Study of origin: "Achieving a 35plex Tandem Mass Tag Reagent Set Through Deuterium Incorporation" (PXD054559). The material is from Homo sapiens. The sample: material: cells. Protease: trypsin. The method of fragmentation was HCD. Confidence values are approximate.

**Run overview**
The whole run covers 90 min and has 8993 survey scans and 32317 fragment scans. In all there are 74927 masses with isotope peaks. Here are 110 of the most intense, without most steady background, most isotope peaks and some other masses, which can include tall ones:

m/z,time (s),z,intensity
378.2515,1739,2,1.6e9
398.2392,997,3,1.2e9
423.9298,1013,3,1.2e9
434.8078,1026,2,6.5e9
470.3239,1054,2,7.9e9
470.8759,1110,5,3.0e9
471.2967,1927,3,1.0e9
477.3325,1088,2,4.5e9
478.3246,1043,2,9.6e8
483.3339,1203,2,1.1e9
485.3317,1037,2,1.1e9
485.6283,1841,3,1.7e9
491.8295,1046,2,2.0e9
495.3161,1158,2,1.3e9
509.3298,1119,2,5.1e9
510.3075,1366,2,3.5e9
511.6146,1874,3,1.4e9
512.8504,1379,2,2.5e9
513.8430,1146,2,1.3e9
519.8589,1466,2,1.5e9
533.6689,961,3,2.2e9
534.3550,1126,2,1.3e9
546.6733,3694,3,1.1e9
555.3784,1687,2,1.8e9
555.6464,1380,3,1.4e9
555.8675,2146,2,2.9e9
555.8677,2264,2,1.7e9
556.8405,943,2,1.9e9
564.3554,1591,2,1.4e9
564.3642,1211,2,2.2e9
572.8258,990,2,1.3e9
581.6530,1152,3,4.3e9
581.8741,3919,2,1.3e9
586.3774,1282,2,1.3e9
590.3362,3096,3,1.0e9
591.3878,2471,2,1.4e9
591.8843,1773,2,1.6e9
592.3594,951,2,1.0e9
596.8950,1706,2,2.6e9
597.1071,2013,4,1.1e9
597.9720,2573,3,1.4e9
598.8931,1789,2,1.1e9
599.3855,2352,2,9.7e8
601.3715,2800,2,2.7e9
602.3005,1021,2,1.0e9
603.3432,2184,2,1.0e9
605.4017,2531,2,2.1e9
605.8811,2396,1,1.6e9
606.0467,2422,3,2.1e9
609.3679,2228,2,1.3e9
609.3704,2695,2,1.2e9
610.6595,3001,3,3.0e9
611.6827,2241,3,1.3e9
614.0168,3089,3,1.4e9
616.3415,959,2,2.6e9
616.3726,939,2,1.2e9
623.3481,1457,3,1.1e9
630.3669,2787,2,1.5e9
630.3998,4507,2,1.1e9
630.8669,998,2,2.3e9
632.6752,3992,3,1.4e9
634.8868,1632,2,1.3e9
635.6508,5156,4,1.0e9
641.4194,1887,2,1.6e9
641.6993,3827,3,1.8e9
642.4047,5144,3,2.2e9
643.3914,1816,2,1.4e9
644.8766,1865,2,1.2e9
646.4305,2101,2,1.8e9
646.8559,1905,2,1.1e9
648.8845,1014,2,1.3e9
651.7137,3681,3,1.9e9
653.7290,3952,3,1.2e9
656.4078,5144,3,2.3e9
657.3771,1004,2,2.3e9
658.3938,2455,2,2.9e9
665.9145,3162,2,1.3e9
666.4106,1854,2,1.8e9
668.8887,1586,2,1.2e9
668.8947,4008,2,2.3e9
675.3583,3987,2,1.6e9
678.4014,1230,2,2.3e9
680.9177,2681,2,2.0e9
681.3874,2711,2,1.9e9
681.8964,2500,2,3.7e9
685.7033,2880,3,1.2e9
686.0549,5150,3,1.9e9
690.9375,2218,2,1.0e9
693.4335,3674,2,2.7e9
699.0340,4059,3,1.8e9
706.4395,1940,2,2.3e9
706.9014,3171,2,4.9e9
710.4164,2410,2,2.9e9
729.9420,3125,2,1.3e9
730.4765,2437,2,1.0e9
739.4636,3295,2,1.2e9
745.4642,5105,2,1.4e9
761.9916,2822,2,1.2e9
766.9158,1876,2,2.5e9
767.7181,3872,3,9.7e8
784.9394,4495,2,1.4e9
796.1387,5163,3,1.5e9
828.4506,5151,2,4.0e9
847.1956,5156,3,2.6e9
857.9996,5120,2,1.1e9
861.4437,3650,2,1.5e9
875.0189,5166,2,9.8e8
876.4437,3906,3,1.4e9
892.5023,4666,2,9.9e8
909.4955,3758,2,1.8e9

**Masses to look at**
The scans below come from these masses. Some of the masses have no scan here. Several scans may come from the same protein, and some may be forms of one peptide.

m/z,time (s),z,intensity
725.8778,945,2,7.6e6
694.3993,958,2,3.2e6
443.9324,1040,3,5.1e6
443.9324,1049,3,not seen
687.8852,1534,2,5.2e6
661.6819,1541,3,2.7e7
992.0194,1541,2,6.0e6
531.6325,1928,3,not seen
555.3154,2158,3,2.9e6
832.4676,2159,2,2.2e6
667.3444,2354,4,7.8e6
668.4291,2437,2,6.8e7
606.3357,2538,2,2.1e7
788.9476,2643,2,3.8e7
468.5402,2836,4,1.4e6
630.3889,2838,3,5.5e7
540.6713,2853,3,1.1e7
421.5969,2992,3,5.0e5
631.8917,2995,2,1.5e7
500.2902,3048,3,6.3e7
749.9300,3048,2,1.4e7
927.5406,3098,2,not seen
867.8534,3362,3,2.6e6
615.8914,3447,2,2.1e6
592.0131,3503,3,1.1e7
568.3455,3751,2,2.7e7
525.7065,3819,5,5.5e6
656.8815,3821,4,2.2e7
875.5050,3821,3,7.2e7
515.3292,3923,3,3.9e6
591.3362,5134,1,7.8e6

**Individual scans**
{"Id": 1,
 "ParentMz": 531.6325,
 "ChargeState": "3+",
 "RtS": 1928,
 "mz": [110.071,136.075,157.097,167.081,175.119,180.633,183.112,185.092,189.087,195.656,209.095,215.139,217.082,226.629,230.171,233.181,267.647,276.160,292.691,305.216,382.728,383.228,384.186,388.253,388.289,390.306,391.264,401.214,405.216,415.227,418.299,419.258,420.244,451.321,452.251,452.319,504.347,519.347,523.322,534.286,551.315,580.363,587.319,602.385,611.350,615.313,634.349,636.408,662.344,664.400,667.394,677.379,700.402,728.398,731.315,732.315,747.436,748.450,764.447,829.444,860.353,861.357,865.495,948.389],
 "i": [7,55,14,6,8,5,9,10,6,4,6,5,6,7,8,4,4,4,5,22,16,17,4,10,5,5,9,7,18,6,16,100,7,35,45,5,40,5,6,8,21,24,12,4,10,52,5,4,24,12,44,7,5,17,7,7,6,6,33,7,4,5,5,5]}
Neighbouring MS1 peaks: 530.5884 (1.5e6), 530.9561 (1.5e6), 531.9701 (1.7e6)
Ranked matches:
  (+304.21)-M(+15.99)YLTPSEK(+304.21) (very high)
From: Cytoplasmic FMR1-interacting protein 1 (CYFIP1, Q7L576) (or a close relative)
Peak identities: {"Y immonium": 136.075, "cleaved tag": 305.216, "y4 2+": 382.728, "y1": 451.321, "b1": 452.251, "b2-CH4SO": 551.315, "y2": 580.363, "a2": 587.319, "b2": 615.313, "b3-CH4SO": 664.400, "y3": 667.394, "a3": 700.402, "b3": 728.398, "y4": 764.447, "b4": 829.444, "y5": 865.495}

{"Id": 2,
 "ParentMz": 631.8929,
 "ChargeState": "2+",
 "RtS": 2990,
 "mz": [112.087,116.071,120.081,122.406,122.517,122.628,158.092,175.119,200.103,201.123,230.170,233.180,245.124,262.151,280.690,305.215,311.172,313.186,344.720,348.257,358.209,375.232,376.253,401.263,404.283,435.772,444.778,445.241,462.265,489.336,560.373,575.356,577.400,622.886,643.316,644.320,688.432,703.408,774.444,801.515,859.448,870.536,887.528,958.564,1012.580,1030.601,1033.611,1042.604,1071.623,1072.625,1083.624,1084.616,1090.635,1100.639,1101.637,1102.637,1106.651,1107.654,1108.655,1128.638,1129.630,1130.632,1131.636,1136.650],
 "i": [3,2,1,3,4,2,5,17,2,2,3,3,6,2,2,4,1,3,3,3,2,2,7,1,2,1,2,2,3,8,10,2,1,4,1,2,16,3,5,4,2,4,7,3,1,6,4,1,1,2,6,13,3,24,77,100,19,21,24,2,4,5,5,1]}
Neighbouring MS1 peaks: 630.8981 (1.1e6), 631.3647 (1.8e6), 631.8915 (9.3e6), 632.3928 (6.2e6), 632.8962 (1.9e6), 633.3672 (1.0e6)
Ranked matches:
  (+304.21)-ALAQLSLSR (very high)
From: Nicotinate phosphoribosyltransferase (NAPRT, Q6XQN6)
Peak identities: {"R-NH3 immonium": 112.087, "y1-NH3": 158.092, "y1": 175.119, "y2-NH3": 245.124, "y2": 262.151, "cleaved tag": 305.215, "internal LAQ": 313.186, "a1": 348.257, "y3-NH3": 358.209, "y3": 375.232, "b1": 376.253, "y4-NH3": 445.241, "y4": 462.265, "b2": 489.336, "b3": 560.373, "y5": 575.356, "precursor-H2O 2+": 622.886, "b4": 688.432, "y6": 703.408, "y7": 774.444, "b5": 801.515, "b6-H2O": 870.536, "y8": 887.528, "b8-NH3": 1071.623}

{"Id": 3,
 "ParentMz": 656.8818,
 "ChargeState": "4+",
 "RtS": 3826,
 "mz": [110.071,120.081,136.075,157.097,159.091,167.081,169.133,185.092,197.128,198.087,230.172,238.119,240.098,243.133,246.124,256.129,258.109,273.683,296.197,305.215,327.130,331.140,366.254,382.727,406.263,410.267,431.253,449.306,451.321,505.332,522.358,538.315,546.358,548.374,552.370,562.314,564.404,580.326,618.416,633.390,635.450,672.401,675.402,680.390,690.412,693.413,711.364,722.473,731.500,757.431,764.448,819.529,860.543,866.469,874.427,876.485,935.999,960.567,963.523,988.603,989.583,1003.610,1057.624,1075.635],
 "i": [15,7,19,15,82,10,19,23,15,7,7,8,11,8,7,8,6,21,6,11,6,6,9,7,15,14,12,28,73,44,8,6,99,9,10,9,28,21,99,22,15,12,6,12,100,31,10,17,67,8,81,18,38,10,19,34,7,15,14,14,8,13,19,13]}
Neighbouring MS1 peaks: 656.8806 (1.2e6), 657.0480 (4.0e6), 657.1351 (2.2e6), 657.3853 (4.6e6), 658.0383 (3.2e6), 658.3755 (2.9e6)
Ranked matches:
  (+304.21)-TSSLAPVVGTTTTTPSPSAIK(+304.21) (very high)
From: Proline-rich protein PRCC (PRCC, Q92733)
Peak identities: {"internal PSA-H2O": 238.119, "internal PSA": 256.129, "internal PVV": 296.197, "cleaved tag": 305.215, "b1": 406.263, "y5 2+": 410.267, "y1": 451.321, "b3-H2O": 562.314, "y2": 564.404, "b3": 580.326, "y3-NH3": 618.416, "b4-H2O": 675.402, "b4": 693.413, "y4": 722.473, "b5": 764.448, "y5": 819.529, "b7": 960.567, "y7": 1003.610}

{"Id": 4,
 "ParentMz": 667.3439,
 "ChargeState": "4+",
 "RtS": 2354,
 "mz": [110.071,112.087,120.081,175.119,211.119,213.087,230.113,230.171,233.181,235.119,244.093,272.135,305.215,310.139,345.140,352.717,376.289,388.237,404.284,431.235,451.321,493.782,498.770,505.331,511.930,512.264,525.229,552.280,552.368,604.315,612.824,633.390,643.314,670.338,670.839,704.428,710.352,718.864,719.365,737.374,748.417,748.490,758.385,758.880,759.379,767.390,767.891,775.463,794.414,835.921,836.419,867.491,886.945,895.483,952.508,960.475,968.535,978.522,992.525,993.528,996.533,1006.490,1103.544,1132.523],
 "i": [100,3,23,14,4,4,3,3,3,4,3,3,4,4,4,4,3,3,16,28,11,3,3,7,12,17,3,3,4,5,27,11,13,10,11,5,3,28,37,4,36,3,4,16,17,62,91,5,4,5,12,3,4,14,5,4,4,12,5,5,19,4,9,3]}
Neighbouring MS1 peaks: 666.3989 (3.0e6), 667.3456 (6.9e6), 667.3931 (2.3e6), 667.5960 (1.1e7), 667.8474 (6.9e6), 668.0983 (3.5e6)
Ranked matches:
  (+304.21)-VTQDFTHPPDQSPLRPDAANR (very high)
From: TBC1 domain family member 2A (TBC1D2, Q9BYX2)
Peak identities: {"H immonium": 110.071, "R-NH3 immonium": 112.087, "F immonium": 120.081, "y1": 175.119, "internal PD": 213.087, "internal TQ": 230.113, "internal HP": 235.119, "internal QD": 244.093, "y2-NH3": 272.135, "cleaved tag": 305.215, "internal PPD": 310.139, "internal TQD": 345.140, "a1": 376.289, "b1": 404.284, "y4": 431.235, "b2": 505.331, "y14 3+": 511.930, "y14 3+ iso1": 512.264, "internal PPDQS": 525.229, "y11-NH3 2+": 604.315, "y11 2+": 612.824, "b3": 633.390, "y6": 643.314, "y12 2+": 670.338, "y12 2+ iso1": 670.839, "y13-NH3 2+": 710.352, "y13 2+": 718.864, "y13 2+ iso1": 719.365, "b4": 748.417, "y14-H2O 2+": 758.385, "y14-NH3 2+": 758.880, "y14-NH3 2+ iso1": 759.379, "y14 2+": 767.390, "y14 2+ iso1": 767.891, "y15 2+": 835.921, "a5": 867.491, "b5": 895.483, "a6": 968.535, "b6-H2O": 978.522, "y9-NH3": 992.525, "y9-NH3 iso1": 993.528, "b6": 996.533}

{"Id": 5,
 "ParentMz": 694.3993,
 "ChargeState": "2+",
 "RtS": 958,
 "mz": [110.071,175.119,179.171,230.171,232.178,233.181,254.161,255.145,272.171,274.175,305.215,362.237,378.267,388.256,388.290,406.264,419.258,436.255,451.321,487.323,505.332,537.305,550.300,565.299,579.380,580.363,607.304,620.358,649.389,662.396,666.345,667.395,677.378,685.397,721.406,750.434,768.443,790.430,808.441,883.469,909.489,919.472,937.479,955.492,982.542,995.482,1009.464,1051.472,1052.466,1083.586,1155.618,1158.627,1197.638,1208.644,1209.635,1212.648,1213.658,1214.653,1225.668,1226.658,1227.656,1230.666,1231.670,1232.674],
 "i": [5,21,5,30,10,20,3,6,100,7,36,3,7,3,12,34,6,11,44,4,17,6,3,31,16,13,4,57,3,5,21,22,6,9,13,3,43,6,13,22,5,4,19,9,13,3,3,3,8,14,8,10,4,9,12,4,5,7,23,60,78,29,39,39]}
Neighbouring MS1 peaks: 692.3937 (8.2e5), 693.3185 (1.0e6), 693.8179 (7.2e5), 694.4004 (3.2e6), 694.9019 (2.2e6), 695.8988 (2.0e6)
Ranked matches:
  (+304.21)-TVDTSEK(+304.21) (very high)
From: Ligand-dependent nuclear receptor-interacting factor 1 (LRIF1, Q5T3J3)
Peak identities: {"cleaved tag": 305.215, "a1": 378.267, "b1": 406.264, "y1": 451.321, "b2-H2O": 487.323, "b2": 505.332, "y2": 580.363, "b3": 620.358, "y3-H2O": 649.389, "y3": 667.395, "precursor-H2O 2+": 685.397, "b4": 721.406, "y4-H2O": 750.434, "y4": 768.443, "b5-H2O": 790.430, "b5": 808.441, "y5": 883.469, "a6": 909.489, "b6-H2O": 919.472, "b6": 937.479, "y6": 982.542}

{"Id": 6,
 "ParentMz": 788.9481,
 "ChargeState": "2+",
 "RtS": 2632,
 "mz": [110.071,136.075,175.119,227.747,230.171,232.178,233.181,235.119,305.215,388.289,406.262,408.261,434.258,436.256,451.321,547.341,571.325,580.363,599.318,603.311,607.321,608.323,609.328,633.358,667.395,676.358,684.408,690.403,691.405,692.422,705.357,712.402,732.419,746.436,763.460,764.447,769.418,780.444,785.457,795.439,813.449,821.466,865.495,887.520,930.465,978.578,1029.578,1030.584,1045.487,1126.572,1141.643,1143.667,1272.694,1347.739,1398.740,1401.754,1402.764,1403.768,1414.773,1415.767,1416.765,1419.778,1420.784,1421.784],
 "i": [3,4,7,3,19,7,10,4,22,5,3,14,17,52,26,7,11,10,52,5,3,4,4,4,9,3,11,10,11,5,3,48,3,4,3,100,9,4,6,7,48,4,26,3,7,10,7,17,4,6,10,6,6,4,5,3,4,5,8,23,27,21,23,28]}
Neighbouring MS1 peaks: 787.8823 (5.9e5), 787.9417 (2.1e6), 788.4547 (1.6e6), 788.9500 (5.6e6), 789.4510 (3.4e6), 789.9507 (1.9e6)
Relative to scan 1, the neutral mass is about 15.99 Da lighter. The peaks in common include that scan's y1, y2, y3, y4 and y5. Shifted by that mass: that scan's b1 to 436.256, b2 to 599.318, b3 to 712.402, b4 to 813.449.
Ranked matches:
  (+304.21)-MYLTPSEK(+304.21) (very high)
From: Cytoplasmic FMR1-interacting protein 1 (CYFIP1, Q7L576) (or a close relative)
Peak identities: {"Y immonium": 136.075, "cleaved tag": 305.215, "a1": 408.261, "b1": 436.256, "y1": 451.321, "y7 2+": 571.325, "y2": 580.363, "b2": 599.318, "y3": 667.395, "a3": 684.408, "b3": 712.402, "y4-H2O": 746.436, "y4": 764.447, "a4": 785.457, "b4-H2O": 795.439, "b4": 813.449, "y5": 865.495, "y6": 978.578, "b7": 1126.572, "y7": 1141.643}

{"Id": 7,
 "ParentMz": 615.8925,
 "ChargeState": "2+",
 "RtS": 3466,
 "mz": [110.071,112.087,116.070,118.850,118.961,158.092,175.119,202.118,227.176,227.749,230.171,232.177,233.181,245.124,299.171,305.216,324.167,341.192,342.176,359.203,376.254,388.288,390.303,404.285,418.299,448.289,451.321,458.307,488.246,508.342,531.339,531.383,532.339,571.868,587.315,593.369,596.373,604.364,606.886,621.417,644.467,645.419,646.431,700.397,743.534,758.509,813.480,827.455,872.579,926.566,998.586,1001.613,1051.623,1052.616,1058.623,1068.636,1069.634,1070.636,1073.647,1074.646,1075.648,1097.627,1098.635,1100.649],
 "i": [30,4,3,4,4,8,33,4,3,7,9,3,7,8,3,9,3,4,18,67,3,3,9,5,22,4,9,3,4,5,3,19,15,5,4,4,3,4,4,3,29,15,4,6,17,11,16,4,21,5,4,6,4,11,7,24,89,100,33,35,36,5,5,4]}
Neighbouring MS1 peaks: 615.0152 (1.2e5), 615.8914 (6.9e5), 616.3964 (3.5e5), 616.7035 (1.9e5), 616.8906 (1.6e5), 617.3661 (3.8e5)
Ranked matches:
  (+304.21)-LLLVEPSR (very high)
From: Origin recognition complex subunit 1 (ORC1, Q13415)
Peak identities: {"R-NH3 immonium": 112.087, "y1-NH3": 158.092, "y1": 175.119, "y2-NH3": 245.124, "cleaved tag": 305.216, "y3-H2O": 341.192, "y3-NH3": 342.176, "y3": 359.203, "a1": 390.303, "b1": 418.299, "y4": 488.246, "b2": 531.383, "y5": 587.315, "precursor-H2O 2+": 606.886, "b3": 644.467, "y6": 700.397, "b4": 743.534, "y7": 813.480, "b5": 872.579}

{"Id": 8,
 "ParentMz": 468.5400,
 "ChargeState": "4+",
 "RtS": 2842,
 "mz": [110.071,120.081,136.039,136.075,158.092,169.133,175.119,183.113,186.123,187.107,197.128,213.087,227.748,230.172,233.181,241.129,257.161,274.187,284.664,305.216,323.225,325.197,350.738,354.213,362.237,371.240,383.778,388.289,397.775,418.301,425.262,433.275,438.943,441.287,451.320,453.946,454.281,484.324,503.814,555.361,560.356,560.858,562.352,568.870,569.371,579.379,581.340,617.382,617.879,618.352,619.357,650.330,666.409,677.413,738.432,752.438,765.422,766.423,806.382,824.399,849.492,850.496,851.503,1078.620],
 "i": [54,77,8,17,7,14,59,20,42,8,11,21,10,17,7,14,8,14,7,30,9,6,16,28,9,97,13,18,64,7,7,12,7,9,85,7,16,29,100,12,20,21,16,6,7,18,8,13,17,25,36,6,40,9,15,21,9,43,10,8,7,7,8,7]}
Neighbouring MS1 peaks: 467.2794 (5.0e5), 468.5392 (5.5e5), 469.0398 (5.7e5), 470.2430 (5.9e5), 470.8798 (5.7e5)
Ranked matches:
  (+304.21)-GK(+304.21)PDLNT(-18.01)ALPVR (high)
From: Methyl-CpG-binding domain protein 3 (MBD3, O95983)
Peak identities: {"y1-NH3": 158.092, "y1": 175.119, "y3 2+": 186.123, "y2-NH3": 257.161, "y2": 274.187, "cleaved tag": 305.216, "y3-NH3": 354.213, "b1": 362.237, "y3": 371.240, "b2 2+": 397.775, "y4": 484.324, "b4 2+": 503.814, "y5": 555.361, "b5 2+": 560.356, "b5 2+ iso1": 560.858, "b6 2+": 617.382, "b6 2+ iso1": 617.879, "y7": 752.438}

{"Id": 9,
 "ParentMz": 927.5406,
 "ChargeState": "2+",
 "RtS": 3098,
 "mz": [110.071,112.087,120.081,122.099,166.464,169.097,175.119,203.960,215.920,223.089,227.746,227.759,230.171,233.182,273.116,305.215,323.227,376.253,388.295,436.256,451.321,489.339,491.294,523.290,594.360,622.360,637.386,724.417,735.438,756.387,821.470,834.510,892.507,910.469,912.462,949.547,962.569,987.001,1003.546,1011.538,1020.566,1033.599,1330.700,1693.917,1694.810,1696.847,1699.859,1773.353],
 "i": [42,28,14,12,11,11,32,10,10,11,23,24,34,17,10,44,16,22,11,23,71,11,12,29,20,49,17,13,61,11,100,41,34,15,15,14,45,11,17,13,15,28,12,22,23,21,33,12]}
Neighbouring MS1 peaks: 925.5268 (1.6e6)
Ranked matches:
  (+304.21)-MSVIVQAPSGEK(+304.21) (very high)
From: Phospholipid-transporting ATPase IF (ATP11B, Q9Y2G3)
Peak identities: {"internal AP": 169.097, "cleaved tag": 305.215, "b1": 436.256, "y1": 451.321, "b2": 523.290, "a3": 594.360, "b3": 622.360, "y3": 637.386, "y4": 724.417, "b4": 735.438, "y5": 821.470, "b5": 834.510, "y6": 892.507, "b6": 962.569, "y7-NH3": 1003.546, "y7": 1020.566, "b7": 1033.599}

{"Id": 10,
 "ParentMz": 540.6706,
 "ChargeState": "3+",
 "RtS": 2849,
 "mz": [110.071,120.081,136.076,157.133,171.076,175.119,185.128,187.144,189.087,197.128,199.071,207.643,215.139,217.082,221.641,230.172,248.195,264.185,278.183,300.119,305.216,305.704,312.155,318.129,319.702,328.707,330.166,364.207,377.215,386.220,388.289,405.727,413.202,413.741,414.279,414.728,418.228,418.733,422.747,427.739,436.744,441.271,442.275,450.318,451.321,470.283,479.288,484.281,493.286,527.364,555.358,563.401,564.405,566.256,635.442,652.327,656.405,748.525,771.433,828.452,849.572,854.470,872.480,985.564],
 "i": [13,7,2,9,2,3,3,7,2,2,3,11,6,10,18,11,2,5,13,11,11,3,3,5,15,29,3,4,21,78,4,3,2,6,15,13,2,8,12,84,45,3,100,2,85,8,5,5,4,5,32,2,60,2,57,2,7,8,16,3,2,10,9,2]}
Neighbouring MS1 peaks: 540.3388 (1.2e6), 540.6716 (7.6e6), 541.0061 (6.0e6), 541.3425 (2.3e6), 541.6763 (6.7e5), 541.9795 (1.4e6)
Ranked matches:
  (+304.21)-HITDTLALK(+304.21) (very high)
From: Threonine--tRNA ligase, mitochondrial (TARS2, Q9BW92)
Peak identities: {"H immonium": 110.071, "internal LA-CO": 157.133, "internal LA": 185.128, "internal IT-CO": 187.144, "internal TD-CO": 189.087, "internal IT-H2O": 197.128, "internal TD-H2O": 199.071, "internal IT": 215.139, "internal TD": 217.082, "b1 2+": 221.641, "b2 2+": 278.183, "internal TDT-H2O": 300.119, "cleaved tag": 305.216, "internal ITD-H2O": 312.155, "internal TDT": 318.129, "b3-H2O 2+": 319.702, "b3 2+": 328.707, "internal ITD": 330.166, "b4-H2O 2+": 377.215, "b4 2+": 386.220, "a1": 414.279, "b5-H2O 2+": 427.739, "b5 2+": 436.744, "b1": 442.275, "y1": 451.321, "b6-H2O 2+": 484.281, "b6 2+": 493.286, "a2": 527.364, "b2": 555.358, "y2": 564.405, "y3": 635.442, "b3": 656.405, "y4": 748.525, "b4": 771.433, "y5": 849.572, "b5-H2O": 854.470, "b5": 872.480, "b6": 985.564}

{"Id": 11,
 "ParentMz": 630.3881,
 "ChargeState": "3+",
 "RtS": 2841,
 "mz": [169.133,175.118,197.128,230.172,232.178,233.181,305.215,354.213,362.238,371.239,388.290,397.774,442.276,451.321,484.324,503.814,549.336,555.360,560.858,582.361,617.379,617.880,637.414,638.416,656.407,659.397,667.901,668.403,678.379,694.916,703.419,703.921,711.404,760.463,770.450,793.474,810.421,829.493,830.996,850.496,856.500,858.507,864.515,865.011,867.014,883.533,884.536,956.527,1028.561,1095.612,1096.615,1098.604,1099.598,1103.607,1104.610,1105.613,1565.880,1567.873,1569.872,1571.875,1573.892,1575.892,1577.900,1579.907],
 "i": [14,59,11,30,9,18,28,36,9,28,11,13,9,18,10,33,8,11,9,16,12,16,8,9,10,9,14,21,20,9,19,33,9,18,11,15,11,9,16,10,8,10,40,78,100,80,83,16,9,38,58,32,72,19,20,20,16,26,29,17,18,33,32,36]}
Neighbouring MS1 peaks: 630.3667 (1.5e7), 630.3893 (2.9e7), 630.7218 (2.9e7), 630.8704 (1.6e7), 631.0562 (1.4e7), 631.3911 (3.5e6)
Against scan 8, this peptide measures about 18.01 Da heavier. Recurring here: scan 8's b1, b2 2+, b4 2+, b6 2+, y1, y3, y4 and y5. Moved by the same mass: scan 8's y7 to 770.450.
Ranked matches:
  (+304.21)-GK(+304.21)PDLNTALPVR (very high)
From: Methyl-CpG-binding domain protein 3 (MBD3, O95983)
Peak identities: {"y1": 175.118, "cleaved tag": 305.215, "y3-NH3": 354.213, "b1": 362.238, "y3": 371.239, "b2 2+": 397.774, "y8 2+": 442.276, "y4": 484.324, "b4 2+": 503.814, "y5": 555.360, "b6 2+": 617.379, "b6 2+ iso1": 617.880, "y6": 656.407, "b7 2+": 667.901, "b7 2+ iso1": 668.403, "b8 2+": 703.419, "y7": 770.450, "y8": 883.533, "y8 iso1": 884.536, "y10": 1095.612}

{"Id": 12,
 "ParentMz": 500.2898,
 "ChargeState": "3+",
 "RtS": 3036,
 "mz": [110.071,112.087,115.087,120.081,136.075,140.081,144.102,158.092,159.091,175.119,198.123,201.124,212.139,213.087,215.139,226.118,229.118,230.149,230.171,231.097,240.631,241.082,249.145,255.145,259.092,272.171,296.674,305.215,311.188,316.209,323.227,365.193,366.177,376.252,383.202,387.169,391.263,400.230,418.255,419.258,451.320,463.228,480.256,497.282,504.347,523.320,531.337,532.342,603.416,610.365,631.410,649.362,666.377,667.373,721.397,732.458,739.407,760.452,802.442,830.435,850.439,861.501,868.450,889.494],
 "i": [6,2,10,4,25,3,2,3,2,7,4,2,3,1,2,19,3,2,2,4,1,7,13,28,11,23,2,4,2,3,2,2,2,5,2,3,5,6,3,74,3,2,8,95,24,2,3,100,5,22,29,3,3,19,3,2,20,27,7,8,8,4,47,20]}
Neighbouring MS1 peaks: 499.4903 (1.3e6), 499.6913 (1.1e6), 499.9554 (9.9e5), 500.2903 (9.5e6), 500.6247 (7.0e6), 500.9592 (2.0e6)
Ranked matches:
  (+304.21)-NLVEELPQPR (very high)
From: Large ribosomal subunit protein uL13m (MRPL13, Q9BYD1)
Peak identities: {"R-NH3 immonium": 112.087, "y1-NH3": 158.092, "y1": 175.119, "internal PQ-CO": 198.123, "internal VE-CO": 201.124, "internal PQ": 226.118, "internal VE": 229.118, "internal EE-CO": 231.097, "y4-NH3 2+": 240.631, "internal EE-H2O": 241.082, "y4 2+": 249.145, "y2-NH3": 255.145, "internal EE": 259.092, "y2": 272.171, "cleaved tag": 305.215, "y3-NH3": 383.202, "a1": 391.263, "y3": 400.230, "b1": 419.258, "y4-NH3": 480.256, "y4": 497.282, "a2": 504.347, "b2": 532.342, "a3": 603.416, "y5": 610.365, "b3": 631.410, "y6-H2O": 721.397, "a4": 732.458, "y6": 739.407, "b4": 760.452, "y7-H2O": 850.439, "a5": 861.501, "y7": 868.450, "b5": 889.494}

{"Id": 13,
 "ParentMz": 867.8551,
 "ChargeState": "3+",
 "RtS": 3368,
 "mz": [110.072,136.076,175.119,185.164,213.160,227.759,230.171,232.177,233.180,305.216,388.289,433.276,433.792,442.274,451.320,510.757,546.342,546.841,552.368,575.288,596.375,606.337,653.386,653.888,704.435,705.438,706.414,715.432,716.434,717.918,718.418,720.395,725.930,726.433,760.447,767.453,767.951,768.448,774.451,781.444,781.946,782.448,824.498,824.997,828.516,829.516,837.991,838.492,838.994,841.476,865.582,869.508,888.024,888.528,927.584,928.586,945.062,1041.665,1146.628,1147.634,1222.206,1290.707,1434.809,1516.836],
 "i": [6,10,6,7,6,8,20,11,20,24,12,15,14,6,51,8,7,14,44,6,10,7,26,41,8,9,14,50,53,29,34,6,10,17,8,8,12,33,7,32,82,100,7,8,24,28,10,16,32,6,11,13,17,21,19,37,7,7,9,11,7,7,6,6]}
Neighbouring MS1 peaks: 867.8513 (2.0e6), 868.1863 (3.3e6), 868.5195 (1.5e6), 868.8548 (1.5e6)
Ranked matches:
  (+304.21)-QK(+304.21)PEVDQQIVIYTK(+304.21) (very high)
From: Tetraspanin-5 (TSPAN5, P62079)
Peak identities: {"Y immonium": 136.076, "cleaved tag": 305.216, "b1": 433.276, "y1": 451.320, "b4 2+": 546.342, "y2": 552.368, "b6 2+": 653.386, "b6 2+ iso1": 653.888, "y9 2+": 706.414, "y3": 715.432, "b8 2+": 781.444, "y4": 828.516, "b9 2+": 837.991, "b9 2+ iso1": 838.492, "b9 2+ iso2": 838.994, "b2": 865.582, "y5": 927.584}

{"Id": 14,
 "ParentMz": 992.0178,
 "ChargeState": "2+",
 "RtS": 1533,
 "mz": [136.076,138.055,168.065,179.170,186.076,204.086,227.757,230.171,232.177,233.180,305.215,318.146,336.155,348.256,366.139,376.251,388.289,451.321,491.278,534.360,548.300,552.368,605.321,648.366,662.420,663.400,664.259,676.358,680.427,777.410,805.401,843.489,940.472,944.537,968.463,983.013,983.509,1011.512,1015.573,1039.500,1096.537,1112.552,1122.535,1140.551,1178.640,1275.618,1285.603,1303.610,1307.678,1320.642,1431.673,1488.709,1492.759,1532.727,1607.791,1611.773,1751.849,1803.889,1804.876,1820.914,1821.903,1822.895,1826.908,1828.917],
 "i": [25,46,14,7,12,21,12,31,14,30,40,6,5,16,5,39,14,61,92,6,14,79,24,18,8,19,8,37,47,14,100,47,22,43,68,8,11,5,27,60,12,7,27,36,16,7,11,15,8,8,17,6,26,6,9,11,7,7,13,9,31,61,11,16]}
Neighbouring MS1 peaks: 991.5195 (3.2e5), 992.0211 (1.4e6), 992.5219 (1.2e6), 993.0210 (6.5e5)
Ranked matches:
  (+304.21)-ADGGAEYATYQTK(+304.21) (very high)
From: Isoform B of Membrane cofactor protein (CD46, P15529-2) (or a close relative)
Peak identities: {"Y immonium": 136.076, "cleaved tag": 305.215, "internal YAT-H2O": 318.146, "internal YAT": 336.155, "a1": 348.256, "b1": 376.251, "y1": 451.321, "b2": 491.278, "y2-H2O": 534.360, "b3": 548.300, "y2": 552.368, "b4": 605.321, "a5": 648.366, "y3-H2O": 662.420, "y3-NH3": 663.400, "b5": 676.358, "y3": 680.427, "a6": 777.410, "b6": 805.401, "y4": 843.489, "a7": 940.472, "y5": 944.537, "b7": 968.463, "precursor-H2O 2+": 983.013, "precursor-NH3 2+": 983.509, "a8": 1011.512, "y6": 1015.573, "b8": 1039.500, "a9": 1112.552, "b9-H2O": 1122.535, "b9": 1140.551, "y7": 1178.640, "a10": 1275.618, "b10-H2O": 1285.603, "b10": 1303.610, "y8": 1307.678, "b11": 1431.673, "y11": 1492.759, "b12": 1532.727, "y12": 1607.791}

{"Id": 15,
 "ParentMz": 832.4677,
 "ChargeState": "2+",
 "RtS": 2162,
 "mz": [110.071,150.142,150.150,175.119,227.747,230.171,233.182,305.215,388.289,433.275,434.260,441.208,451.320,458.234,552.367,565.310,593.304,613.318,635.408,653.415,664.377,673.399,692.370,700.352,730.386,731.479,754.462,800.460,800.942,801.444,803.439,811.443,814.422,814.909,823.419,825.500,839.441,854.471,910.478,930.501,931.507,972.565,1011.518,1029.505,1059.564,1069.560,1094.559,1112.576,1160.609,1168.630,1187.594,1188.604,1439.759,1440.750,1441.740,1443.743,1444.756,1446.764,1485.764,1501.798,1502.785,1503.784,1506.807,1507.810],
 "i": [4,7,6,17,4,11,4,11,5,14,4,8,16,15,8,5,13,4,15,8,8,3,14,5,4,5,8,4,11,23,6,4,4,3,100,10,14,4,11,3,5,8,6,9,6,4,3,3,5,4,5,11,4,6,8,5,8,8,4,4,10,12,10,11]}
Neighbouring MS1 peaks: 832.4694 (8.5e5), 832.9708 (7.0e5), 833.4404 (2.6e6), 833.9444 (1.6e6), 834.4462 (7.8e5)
Ranked matches:
  (+304.21)-QC(+57.02)VFATTTK(+304.21) (very high)
From: Metal-response element-binding transcription factor 2 (MTF2, Q9Y483)
Peak identities: {"cleaved tag": 305.215, "b1": 433.275, "y1": 451.320, "y2": 552.367, "a2": 565.310, "b2": 593.304, "y3-H2O": 635.408, "y3": 653.415, "a3": 664.377, "b3": 692.370, "y4": 754.462, "a4": 811.443, "y5": 825.500, "b4": 839.441, "b5": 910.478, "y6": 972.565, "b6": 1011.518, "b7-H2O": 1094.559, "b7": 1112.576}

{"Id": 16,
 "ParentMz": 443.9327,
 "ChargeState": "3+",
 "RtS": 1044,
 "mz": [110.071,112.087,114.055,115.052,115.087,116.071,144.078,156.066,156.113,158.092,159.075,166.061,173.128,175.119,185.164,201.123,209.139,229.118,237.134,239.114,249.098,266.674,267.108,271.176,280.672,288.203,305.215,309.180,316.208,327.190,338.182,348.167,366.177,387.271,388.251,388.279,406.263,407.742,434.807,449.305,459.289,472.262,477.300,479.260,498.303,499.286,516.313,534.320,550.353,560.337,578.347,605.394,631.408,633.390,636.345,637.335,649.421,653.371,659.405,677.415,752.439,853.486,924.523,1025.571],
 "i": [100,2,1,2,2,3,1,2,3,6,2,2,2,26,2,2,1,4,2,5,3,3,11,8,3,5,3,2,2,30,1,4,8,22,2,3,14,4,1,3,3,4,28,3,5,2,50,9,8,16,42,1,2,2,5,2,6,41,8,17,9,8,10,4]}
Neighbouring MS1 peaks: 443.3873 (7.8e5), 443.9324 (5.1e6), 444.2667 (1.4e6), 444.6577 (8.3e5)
Ranked matches:
  (+304.21)-TATVHEVIR (very high)
From: Origin recognition complex subunit 1 (ORC1, Q13415)
Peak identities: {"H immonium": 110.071, "R-NH3 immonium": 112.087, "y1-NH3": 158.092, "internal TV-CO": 173.128, "y1": 175.119, "internal TV": 201.123, "internal VH-CO": 209.139, "internal EV": 229.118, "internal VH": 237.134, "internal HE-CO": 239.114, "internal HE-H2O": 249.098, "internal HE": 267.108, "y2-NH3": 271.176, "y2": 288.203, "cleaved tag": 305.215, "y5 2+": 327.190, "internal TVH": 338.182, "internal VHE-H2O": 348.167, "internal VHE": 366.177, "y3": 387.271, "b1": 406.263, "b5 2+": 407.742, "a2": 449.305, "b2-H2O": 459.289, "b6 2+": 472.262, "b2": 477.300, "internal HEVI": 479.260, "y4-H2O": 498.303, "y4-NH3": 499.286, "y4": 516.313, "a3": 550.353, "b3-H2O": 560.337, "b3": 578.347, "y5-NH3": 636.345, "a4": 649.421, "y5": 653.371, "b4-H2O": 659.405, "b4": 677.415, "y6": 752.439, "y7": 853.486, "y8": 924.523}

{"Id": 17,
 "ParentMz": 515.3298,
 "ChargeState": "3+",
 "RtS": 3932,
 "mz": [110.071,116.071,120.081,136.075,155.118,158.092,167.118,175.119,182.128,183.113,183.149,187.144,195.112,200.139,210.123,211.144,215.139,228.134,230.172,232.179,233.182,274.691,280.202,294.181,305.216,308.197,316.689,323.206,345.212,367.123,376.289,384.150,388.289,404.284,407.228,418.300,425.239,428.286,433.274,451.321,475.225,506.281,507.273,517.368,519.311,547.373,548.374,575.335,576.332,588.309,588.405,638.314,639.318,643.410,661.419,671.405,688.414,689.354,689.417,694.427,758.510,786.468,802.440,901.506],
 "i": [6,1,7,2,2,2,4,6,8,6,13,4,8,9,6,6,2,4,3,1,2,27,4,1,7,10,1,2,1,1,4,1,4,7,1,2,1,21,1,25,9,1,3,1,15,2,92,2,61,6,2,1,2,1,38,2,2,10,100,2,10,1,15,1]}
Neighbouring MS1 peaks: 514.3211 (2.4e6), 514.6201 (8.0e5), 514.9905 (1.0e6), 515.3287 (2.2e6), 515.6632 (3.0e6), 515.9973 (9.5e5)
Ranked matches:
  (+304.21)-VDGLPPLPK(+304.21) (very high)
From: Protein FAM89A (FAM89A, Q96GI7)
Peak identities: {"internal PP-CO": 167.118, "internal LP-CO": 183.149, "internal PP": 195.112, "internal LP": 211.144, "y2 2+": 274.691, "cleaved tag": 305.216, "internal LPP": 308.197, "a1": 376.289, "b1": 404.284, "y5 2+": 428.286, "y1": 451.321, "b2": 519.311, "y2": 548.374, "b3": 576.332, "a4": 661.419, "b4-H2O": 671.405, "b4": 689.417, "y4": 758.510, "b5": 786.468}

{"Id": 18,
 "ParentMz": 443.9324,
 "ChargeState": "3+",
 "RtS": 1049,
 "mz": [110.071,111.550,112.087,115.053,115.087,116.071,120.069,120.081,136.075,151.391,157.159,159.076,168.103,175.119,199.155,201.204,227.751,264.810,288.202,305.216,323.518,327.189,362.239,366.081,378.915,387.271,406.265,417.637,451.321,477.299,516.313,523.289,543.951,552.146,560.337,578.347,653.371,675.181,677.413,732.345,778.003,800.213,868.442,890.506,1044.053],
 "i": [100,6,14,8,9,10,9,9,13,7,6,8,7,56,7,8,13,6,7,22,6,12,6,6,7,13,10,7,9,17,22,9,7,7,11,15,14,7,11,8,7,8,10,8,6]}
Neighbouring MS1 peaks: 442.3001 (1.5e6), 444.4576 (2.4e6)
The same precursor as scan 16 and at about the same time. Recurring here: scan 16's b3, b4, y1, y2, y3, y4, y5 and y5 2+.
Ranked matches:
  (+304.21)-TATVHEVIR (very high)
From: Origin recognition complex subunit 1 (ORC1, Q13415)
Peak identities: {"H immonium": 110.071, "R-NH3 immonium": 112.087, "y1": 175.119, "y2": 288.202, "cleaved tag": 305.216, "y5 2+": 327.189, "y3": 387.271, "b1": 406.265, "b2": 477.299, "y4": 516.313, "b3-H2O": 560.337, "b3": 578.347, "y5": 653.371, "b4": 677.413}

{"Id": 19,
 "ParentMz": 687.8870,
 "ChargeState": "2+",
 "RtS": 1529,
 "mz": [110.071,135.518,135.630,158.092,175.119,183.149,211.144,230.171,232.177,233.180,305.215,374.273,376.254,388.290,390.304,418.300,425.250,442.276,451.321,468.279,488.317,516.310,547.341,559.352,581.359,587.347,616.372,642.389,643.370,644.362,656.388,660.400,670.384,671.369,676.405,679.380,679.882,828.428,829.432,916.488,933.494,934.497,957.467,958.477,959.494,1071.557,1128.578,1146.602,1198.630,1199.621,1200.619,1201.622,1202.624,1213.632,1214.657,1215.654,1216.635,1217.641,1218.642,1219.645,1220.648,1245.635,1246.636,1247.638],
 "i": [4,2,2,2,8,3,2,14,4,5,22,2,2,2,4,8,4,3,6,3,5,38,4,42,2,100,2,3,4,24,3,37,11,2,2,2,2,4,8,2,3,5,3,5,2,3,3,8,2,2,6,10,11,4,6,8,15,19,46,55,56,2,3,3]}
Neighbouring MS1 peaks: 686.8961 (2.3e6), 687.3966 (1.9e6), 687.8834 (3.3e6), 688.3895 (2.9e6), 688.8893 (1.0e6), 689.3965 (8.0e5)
Ranked matches:
  (+304.21)-LEQNGSPLGR (high)
From: DNA-binding protein SATB1 (SATB1, Q01826)
Peak identities: {"y1-NH3": 158.092, "y1": 175.119, "cleaved tag": 305.215, "a1": 390.304, "b1": 418.300, "y4-NH3": 425.250, "y4": 442.276, "b2": 547.341, "y8": 828.428, "b5-NH3": 829.432, "b6": 933.494, "y9": 957.467}

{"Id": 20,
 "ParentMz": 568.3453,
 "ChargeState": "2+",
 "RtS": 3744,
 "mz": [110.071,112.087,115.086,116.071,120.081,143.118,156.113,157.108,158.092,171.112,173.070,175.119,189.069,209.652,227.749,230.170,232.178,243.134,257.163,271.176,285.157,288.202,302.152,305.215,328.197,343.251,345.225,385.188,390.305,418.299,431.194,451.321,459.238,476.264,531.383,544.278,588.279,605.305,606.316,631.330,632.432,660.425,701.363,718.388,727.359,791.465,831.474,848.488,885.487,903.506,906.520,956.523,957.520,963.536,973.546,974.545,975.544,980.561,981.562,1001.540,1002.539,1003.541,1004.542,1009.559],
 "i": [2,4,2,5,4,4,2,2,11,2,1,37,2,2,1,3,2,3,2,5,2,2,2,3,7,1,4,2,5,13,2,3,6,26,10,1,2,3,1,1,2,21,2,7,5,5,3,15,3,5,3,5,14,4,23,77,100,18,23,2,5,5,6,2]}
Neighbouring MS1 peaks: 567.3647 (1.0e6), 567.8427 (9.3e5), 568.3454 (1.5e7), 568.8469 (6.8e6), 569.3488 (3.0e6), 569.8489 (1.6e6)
Ranked matches:
  (+304.21)-LLEMGLR (very high)
From: Nicotinate phosphoribosyltransferase (NAPRT, Q6XQN6)
Peak identities: {"R-NH3 immonium": 112.087, "y1-H2O": 157.108, "y1-NH3": 158.092, "y1": 175.119, "y2-NH3": 271.176, "y2": 288.202, "internal MGL": 302.152, "cleaved tag": 305.215, "y3-NH3": 328.197, "y3": 345.225, "a1": 390.305, "b1": 418.299, "internal LEMG": 431.194, "y4-NH3": 459.238, "y4": 476.264, "b2": 531.383, "y5-NH3": 588.279, "y5": 605.305, "a3": 632.432, "b3": 660.425, "y6-NH3": 701.363, "y6": 718.388, "b4": 791.465, "b5": 848.488}

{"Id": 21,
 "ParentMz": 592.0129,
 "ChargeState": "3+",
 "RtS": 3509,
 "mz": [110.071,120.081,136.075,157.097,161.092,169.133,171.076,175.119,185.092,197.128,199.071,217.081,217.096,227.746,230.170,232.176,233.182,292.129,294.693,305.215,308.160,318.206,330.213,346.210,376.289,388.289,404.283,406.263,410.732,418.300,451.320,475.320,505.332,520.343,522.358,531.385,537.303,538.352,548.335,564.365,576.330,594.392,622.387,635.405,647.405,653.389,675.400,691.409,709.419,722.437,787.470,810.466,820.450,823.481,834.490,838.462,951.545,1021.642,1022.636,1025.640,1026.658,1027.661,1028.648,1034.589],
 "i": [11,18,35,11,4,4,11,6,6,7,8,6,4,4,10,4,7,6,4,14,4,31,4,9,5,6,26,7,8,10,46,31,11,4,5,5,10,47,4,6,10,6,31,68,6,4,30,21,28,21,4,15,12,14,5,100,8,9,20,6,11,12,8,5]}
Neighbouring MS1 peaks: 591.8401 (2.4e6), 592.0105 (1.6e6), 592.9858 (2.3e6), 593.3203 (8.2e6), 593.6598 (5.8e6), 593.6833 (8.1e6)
Ranked matches:
  (+304.21)-VAFSEITSPSK(+304.21) (very high)
From: Origin recognition complex subunit 1 (ORC1, Q13415)
Peak identities: {"F immonium": 120.081, "internal SP-CO": 157.097, "internal SP": 185.092, "internal SE-H2O": 199.071, "internal SE": 217.081, "cleaved tag": 305.215, "y3 2+": 318.206, "a1": 376.289, "b1": 404.283, "y1": 451.320, "b2": 475.320, "y2-H2O": 520.343, "y2": 538.352, "a3": 594.392, "b3": 622.387, "y3": 635.405, "b4-H2O": 691.409, "b4": 709.419, "y4": 722.437, "a5": 810.466, "b5-H2O": 820.450, "y5": 823.481, "b5": 838.462, "b6": 951.545, "b7-H2O": 1034.589}

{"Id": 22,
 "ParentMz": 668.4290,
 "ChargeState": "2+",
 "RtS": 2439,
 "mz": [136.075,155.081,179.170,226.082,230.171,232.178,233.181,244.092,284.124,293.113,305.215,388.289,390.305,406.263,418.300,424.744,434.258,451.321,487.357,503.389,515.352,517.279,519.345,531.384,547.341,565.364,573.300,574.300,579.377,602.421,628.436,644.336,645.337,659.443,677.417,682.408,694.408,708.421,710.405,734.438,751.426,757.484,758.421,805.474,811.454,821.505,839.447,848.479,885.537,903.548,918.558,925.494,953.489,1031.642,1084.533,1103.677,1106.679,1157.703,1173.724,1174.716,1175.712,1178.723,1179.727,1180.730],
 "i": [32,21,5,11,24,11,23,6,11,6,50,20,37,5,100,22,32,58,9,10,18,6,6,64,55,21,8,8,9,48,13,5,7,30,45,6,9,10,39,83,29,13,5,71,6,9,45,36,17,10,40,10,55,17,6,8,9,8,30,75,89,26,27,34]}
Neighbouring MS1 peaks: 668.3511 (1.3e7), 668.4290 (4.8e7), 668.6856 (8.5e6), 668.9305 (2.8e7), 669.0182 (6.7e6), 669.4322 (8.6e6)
Ranked matches:
  (+304.21)-LIAGPEK(+304.21) (high)
From: Nicotinate phosphoribosyltransferase (NAPRT, Q6XQN6)
Peak identities: {"internal GPE": 284.124, "cleaved tag": 305.215, "a1": 390.305, "b1": 418.300, "y1": 451.321, "a2": 503.389, "b2": 531.384, "b3": 602.421, "b4": 659.443, "y3": 677.417, "y4": 734.438, "y5": 805.474, "b6": 885.537, "y6": 918.558}

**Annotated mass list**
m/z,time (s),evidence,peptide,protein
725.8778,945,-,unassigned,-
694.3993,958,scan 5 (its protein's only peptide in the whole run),(+304.21)-TVDTSEK(+304.21),LRIF1 (rests on one peptide)
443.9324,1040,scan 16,(+304.21)-TATVHEVIR,ORC1
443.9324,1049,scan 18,(+304.21)-TATVHEVIR,ORC1
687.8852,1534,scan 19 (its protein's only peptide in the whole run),(+304.21)-LEQNGSPLGR,SATB1 (rests on one peptide)
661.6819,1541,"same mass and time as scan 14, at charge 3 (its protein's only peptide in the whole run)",(+304.21)-ADGGAEYATYQTK(+304.21),CD46 (or a close relative) (rests on one peptide)
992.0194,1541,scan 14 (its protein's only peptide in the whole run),(+304.21)-ADGGAEYATYQTK(+304.21),CD46 (or a close relative) (rests on one peptide)
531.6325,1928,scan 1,(+304.21)-M(+15.99)YLTPSEK(+304.21),CYFIP1 (or a close relative)
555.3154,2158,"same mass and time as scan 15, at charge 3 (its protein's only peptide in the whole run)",(+304.21)-QC(+57.02)VFATTTK(+304.21),MTF2 (rests on one peptide)
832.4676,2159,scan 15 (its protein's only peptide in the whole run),(+304.21)-QC(+57.02)VFATTTK(+304.21),MTF2 (rests on one peptide)
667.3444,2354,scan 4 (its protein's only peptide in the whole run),(+304.21)-VTQDFTHPPDQSPLRPDAANR,TBC1D2 (rests on one peptide)
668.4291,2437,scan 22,(+304.21)-LIAGPEK(+304.21),NAPRT
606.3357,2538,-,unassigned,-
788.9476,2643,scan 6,(+304.21)-MYLTPSEK(+304.21),CYFIP1 (or a close relative)
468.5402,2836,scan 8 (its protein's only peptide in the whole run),(+304.21)-GK(+304.21)PDLNT(-18.01)ALPVR,MBD3 (rests on one peptide)
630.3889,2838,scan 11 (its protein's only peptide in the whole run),(+304.21)-GK(+304.21)PDLNTALPVR,MBD3 (rests on one peptide)
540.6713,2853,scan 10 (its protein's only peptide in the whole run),(+304.21)-HITDTLALK(+304.21),TARS2 (rests on one peptide)
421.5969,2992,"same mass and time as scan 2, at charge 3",(+304.21)-ALAQLSLSR,NAPRT
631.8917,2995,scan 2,(+304.21)-ALAQLSLSR,NAPRT
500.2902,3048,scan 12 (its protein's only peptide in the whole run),(+304.21)-NLVEELPQPR,MRPL13 (rests on one peptide)
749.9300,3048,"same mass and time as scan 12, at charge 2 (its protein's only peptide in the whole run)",(+304.21)-NLVEELPQPR,MRPL13 (rests on one peptide)
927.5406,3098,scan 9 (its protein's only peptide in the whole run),(+304.21)-MSVIVQAPSGEK(+304.21),ATP11B (rests on one peptide)
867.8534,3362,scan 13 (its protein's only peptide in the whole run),(+304.21)-QK(+304.21)PEVDQQIVIYTK(+304.21),TSPAN5 (rests on one peptide)
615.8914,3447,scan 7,(+304.21)-LLLVEPSR,ORC1
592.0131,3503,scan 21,(+304.21)-VAFSEITSPSK(+304.21),ORC1
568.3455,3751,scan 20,(+304.21)-LLEMGLR,NAPRT
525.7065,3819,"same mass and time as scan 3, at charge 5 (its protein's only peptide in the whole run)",(+304.21)-TSSLAPVVGTTTTTPSPSAIK(+304.21),PRCC (rests on one peptide)
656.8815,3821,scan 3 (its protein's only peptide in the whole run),(+304.21)-TSSLAPVVGTTTTTPSPSAIK(+304.21),PRCC (rests on one peptide)
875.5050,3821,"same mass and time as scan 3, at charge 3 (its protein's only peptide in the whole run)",(+304.21)-TSSLAPVVGTTTTTPSPSAIK(+304.21),PRCC (rests on one peptide)
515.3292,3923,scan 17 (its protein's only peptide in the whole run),(+304.21)-VDGLPPLPK(+304.21),FAM89A (rests on one peptide)
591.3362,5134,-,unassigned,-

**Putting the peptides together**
- Scans 2, 20 and 22: 3 peptides of Nicotinate phosphoribosyltransferase (NAPRT, Q6XQN6). These scans cover residues 157-163, 165-171 and 495-503 of its 538 residues.
- Scans 7, 16, 18 and 21: 3 peptides of Origin recognition complex subunit 1 (ORC1, Q13415). These scans cover residues 266-276, 541-549 and 831-838 of its 861 residues.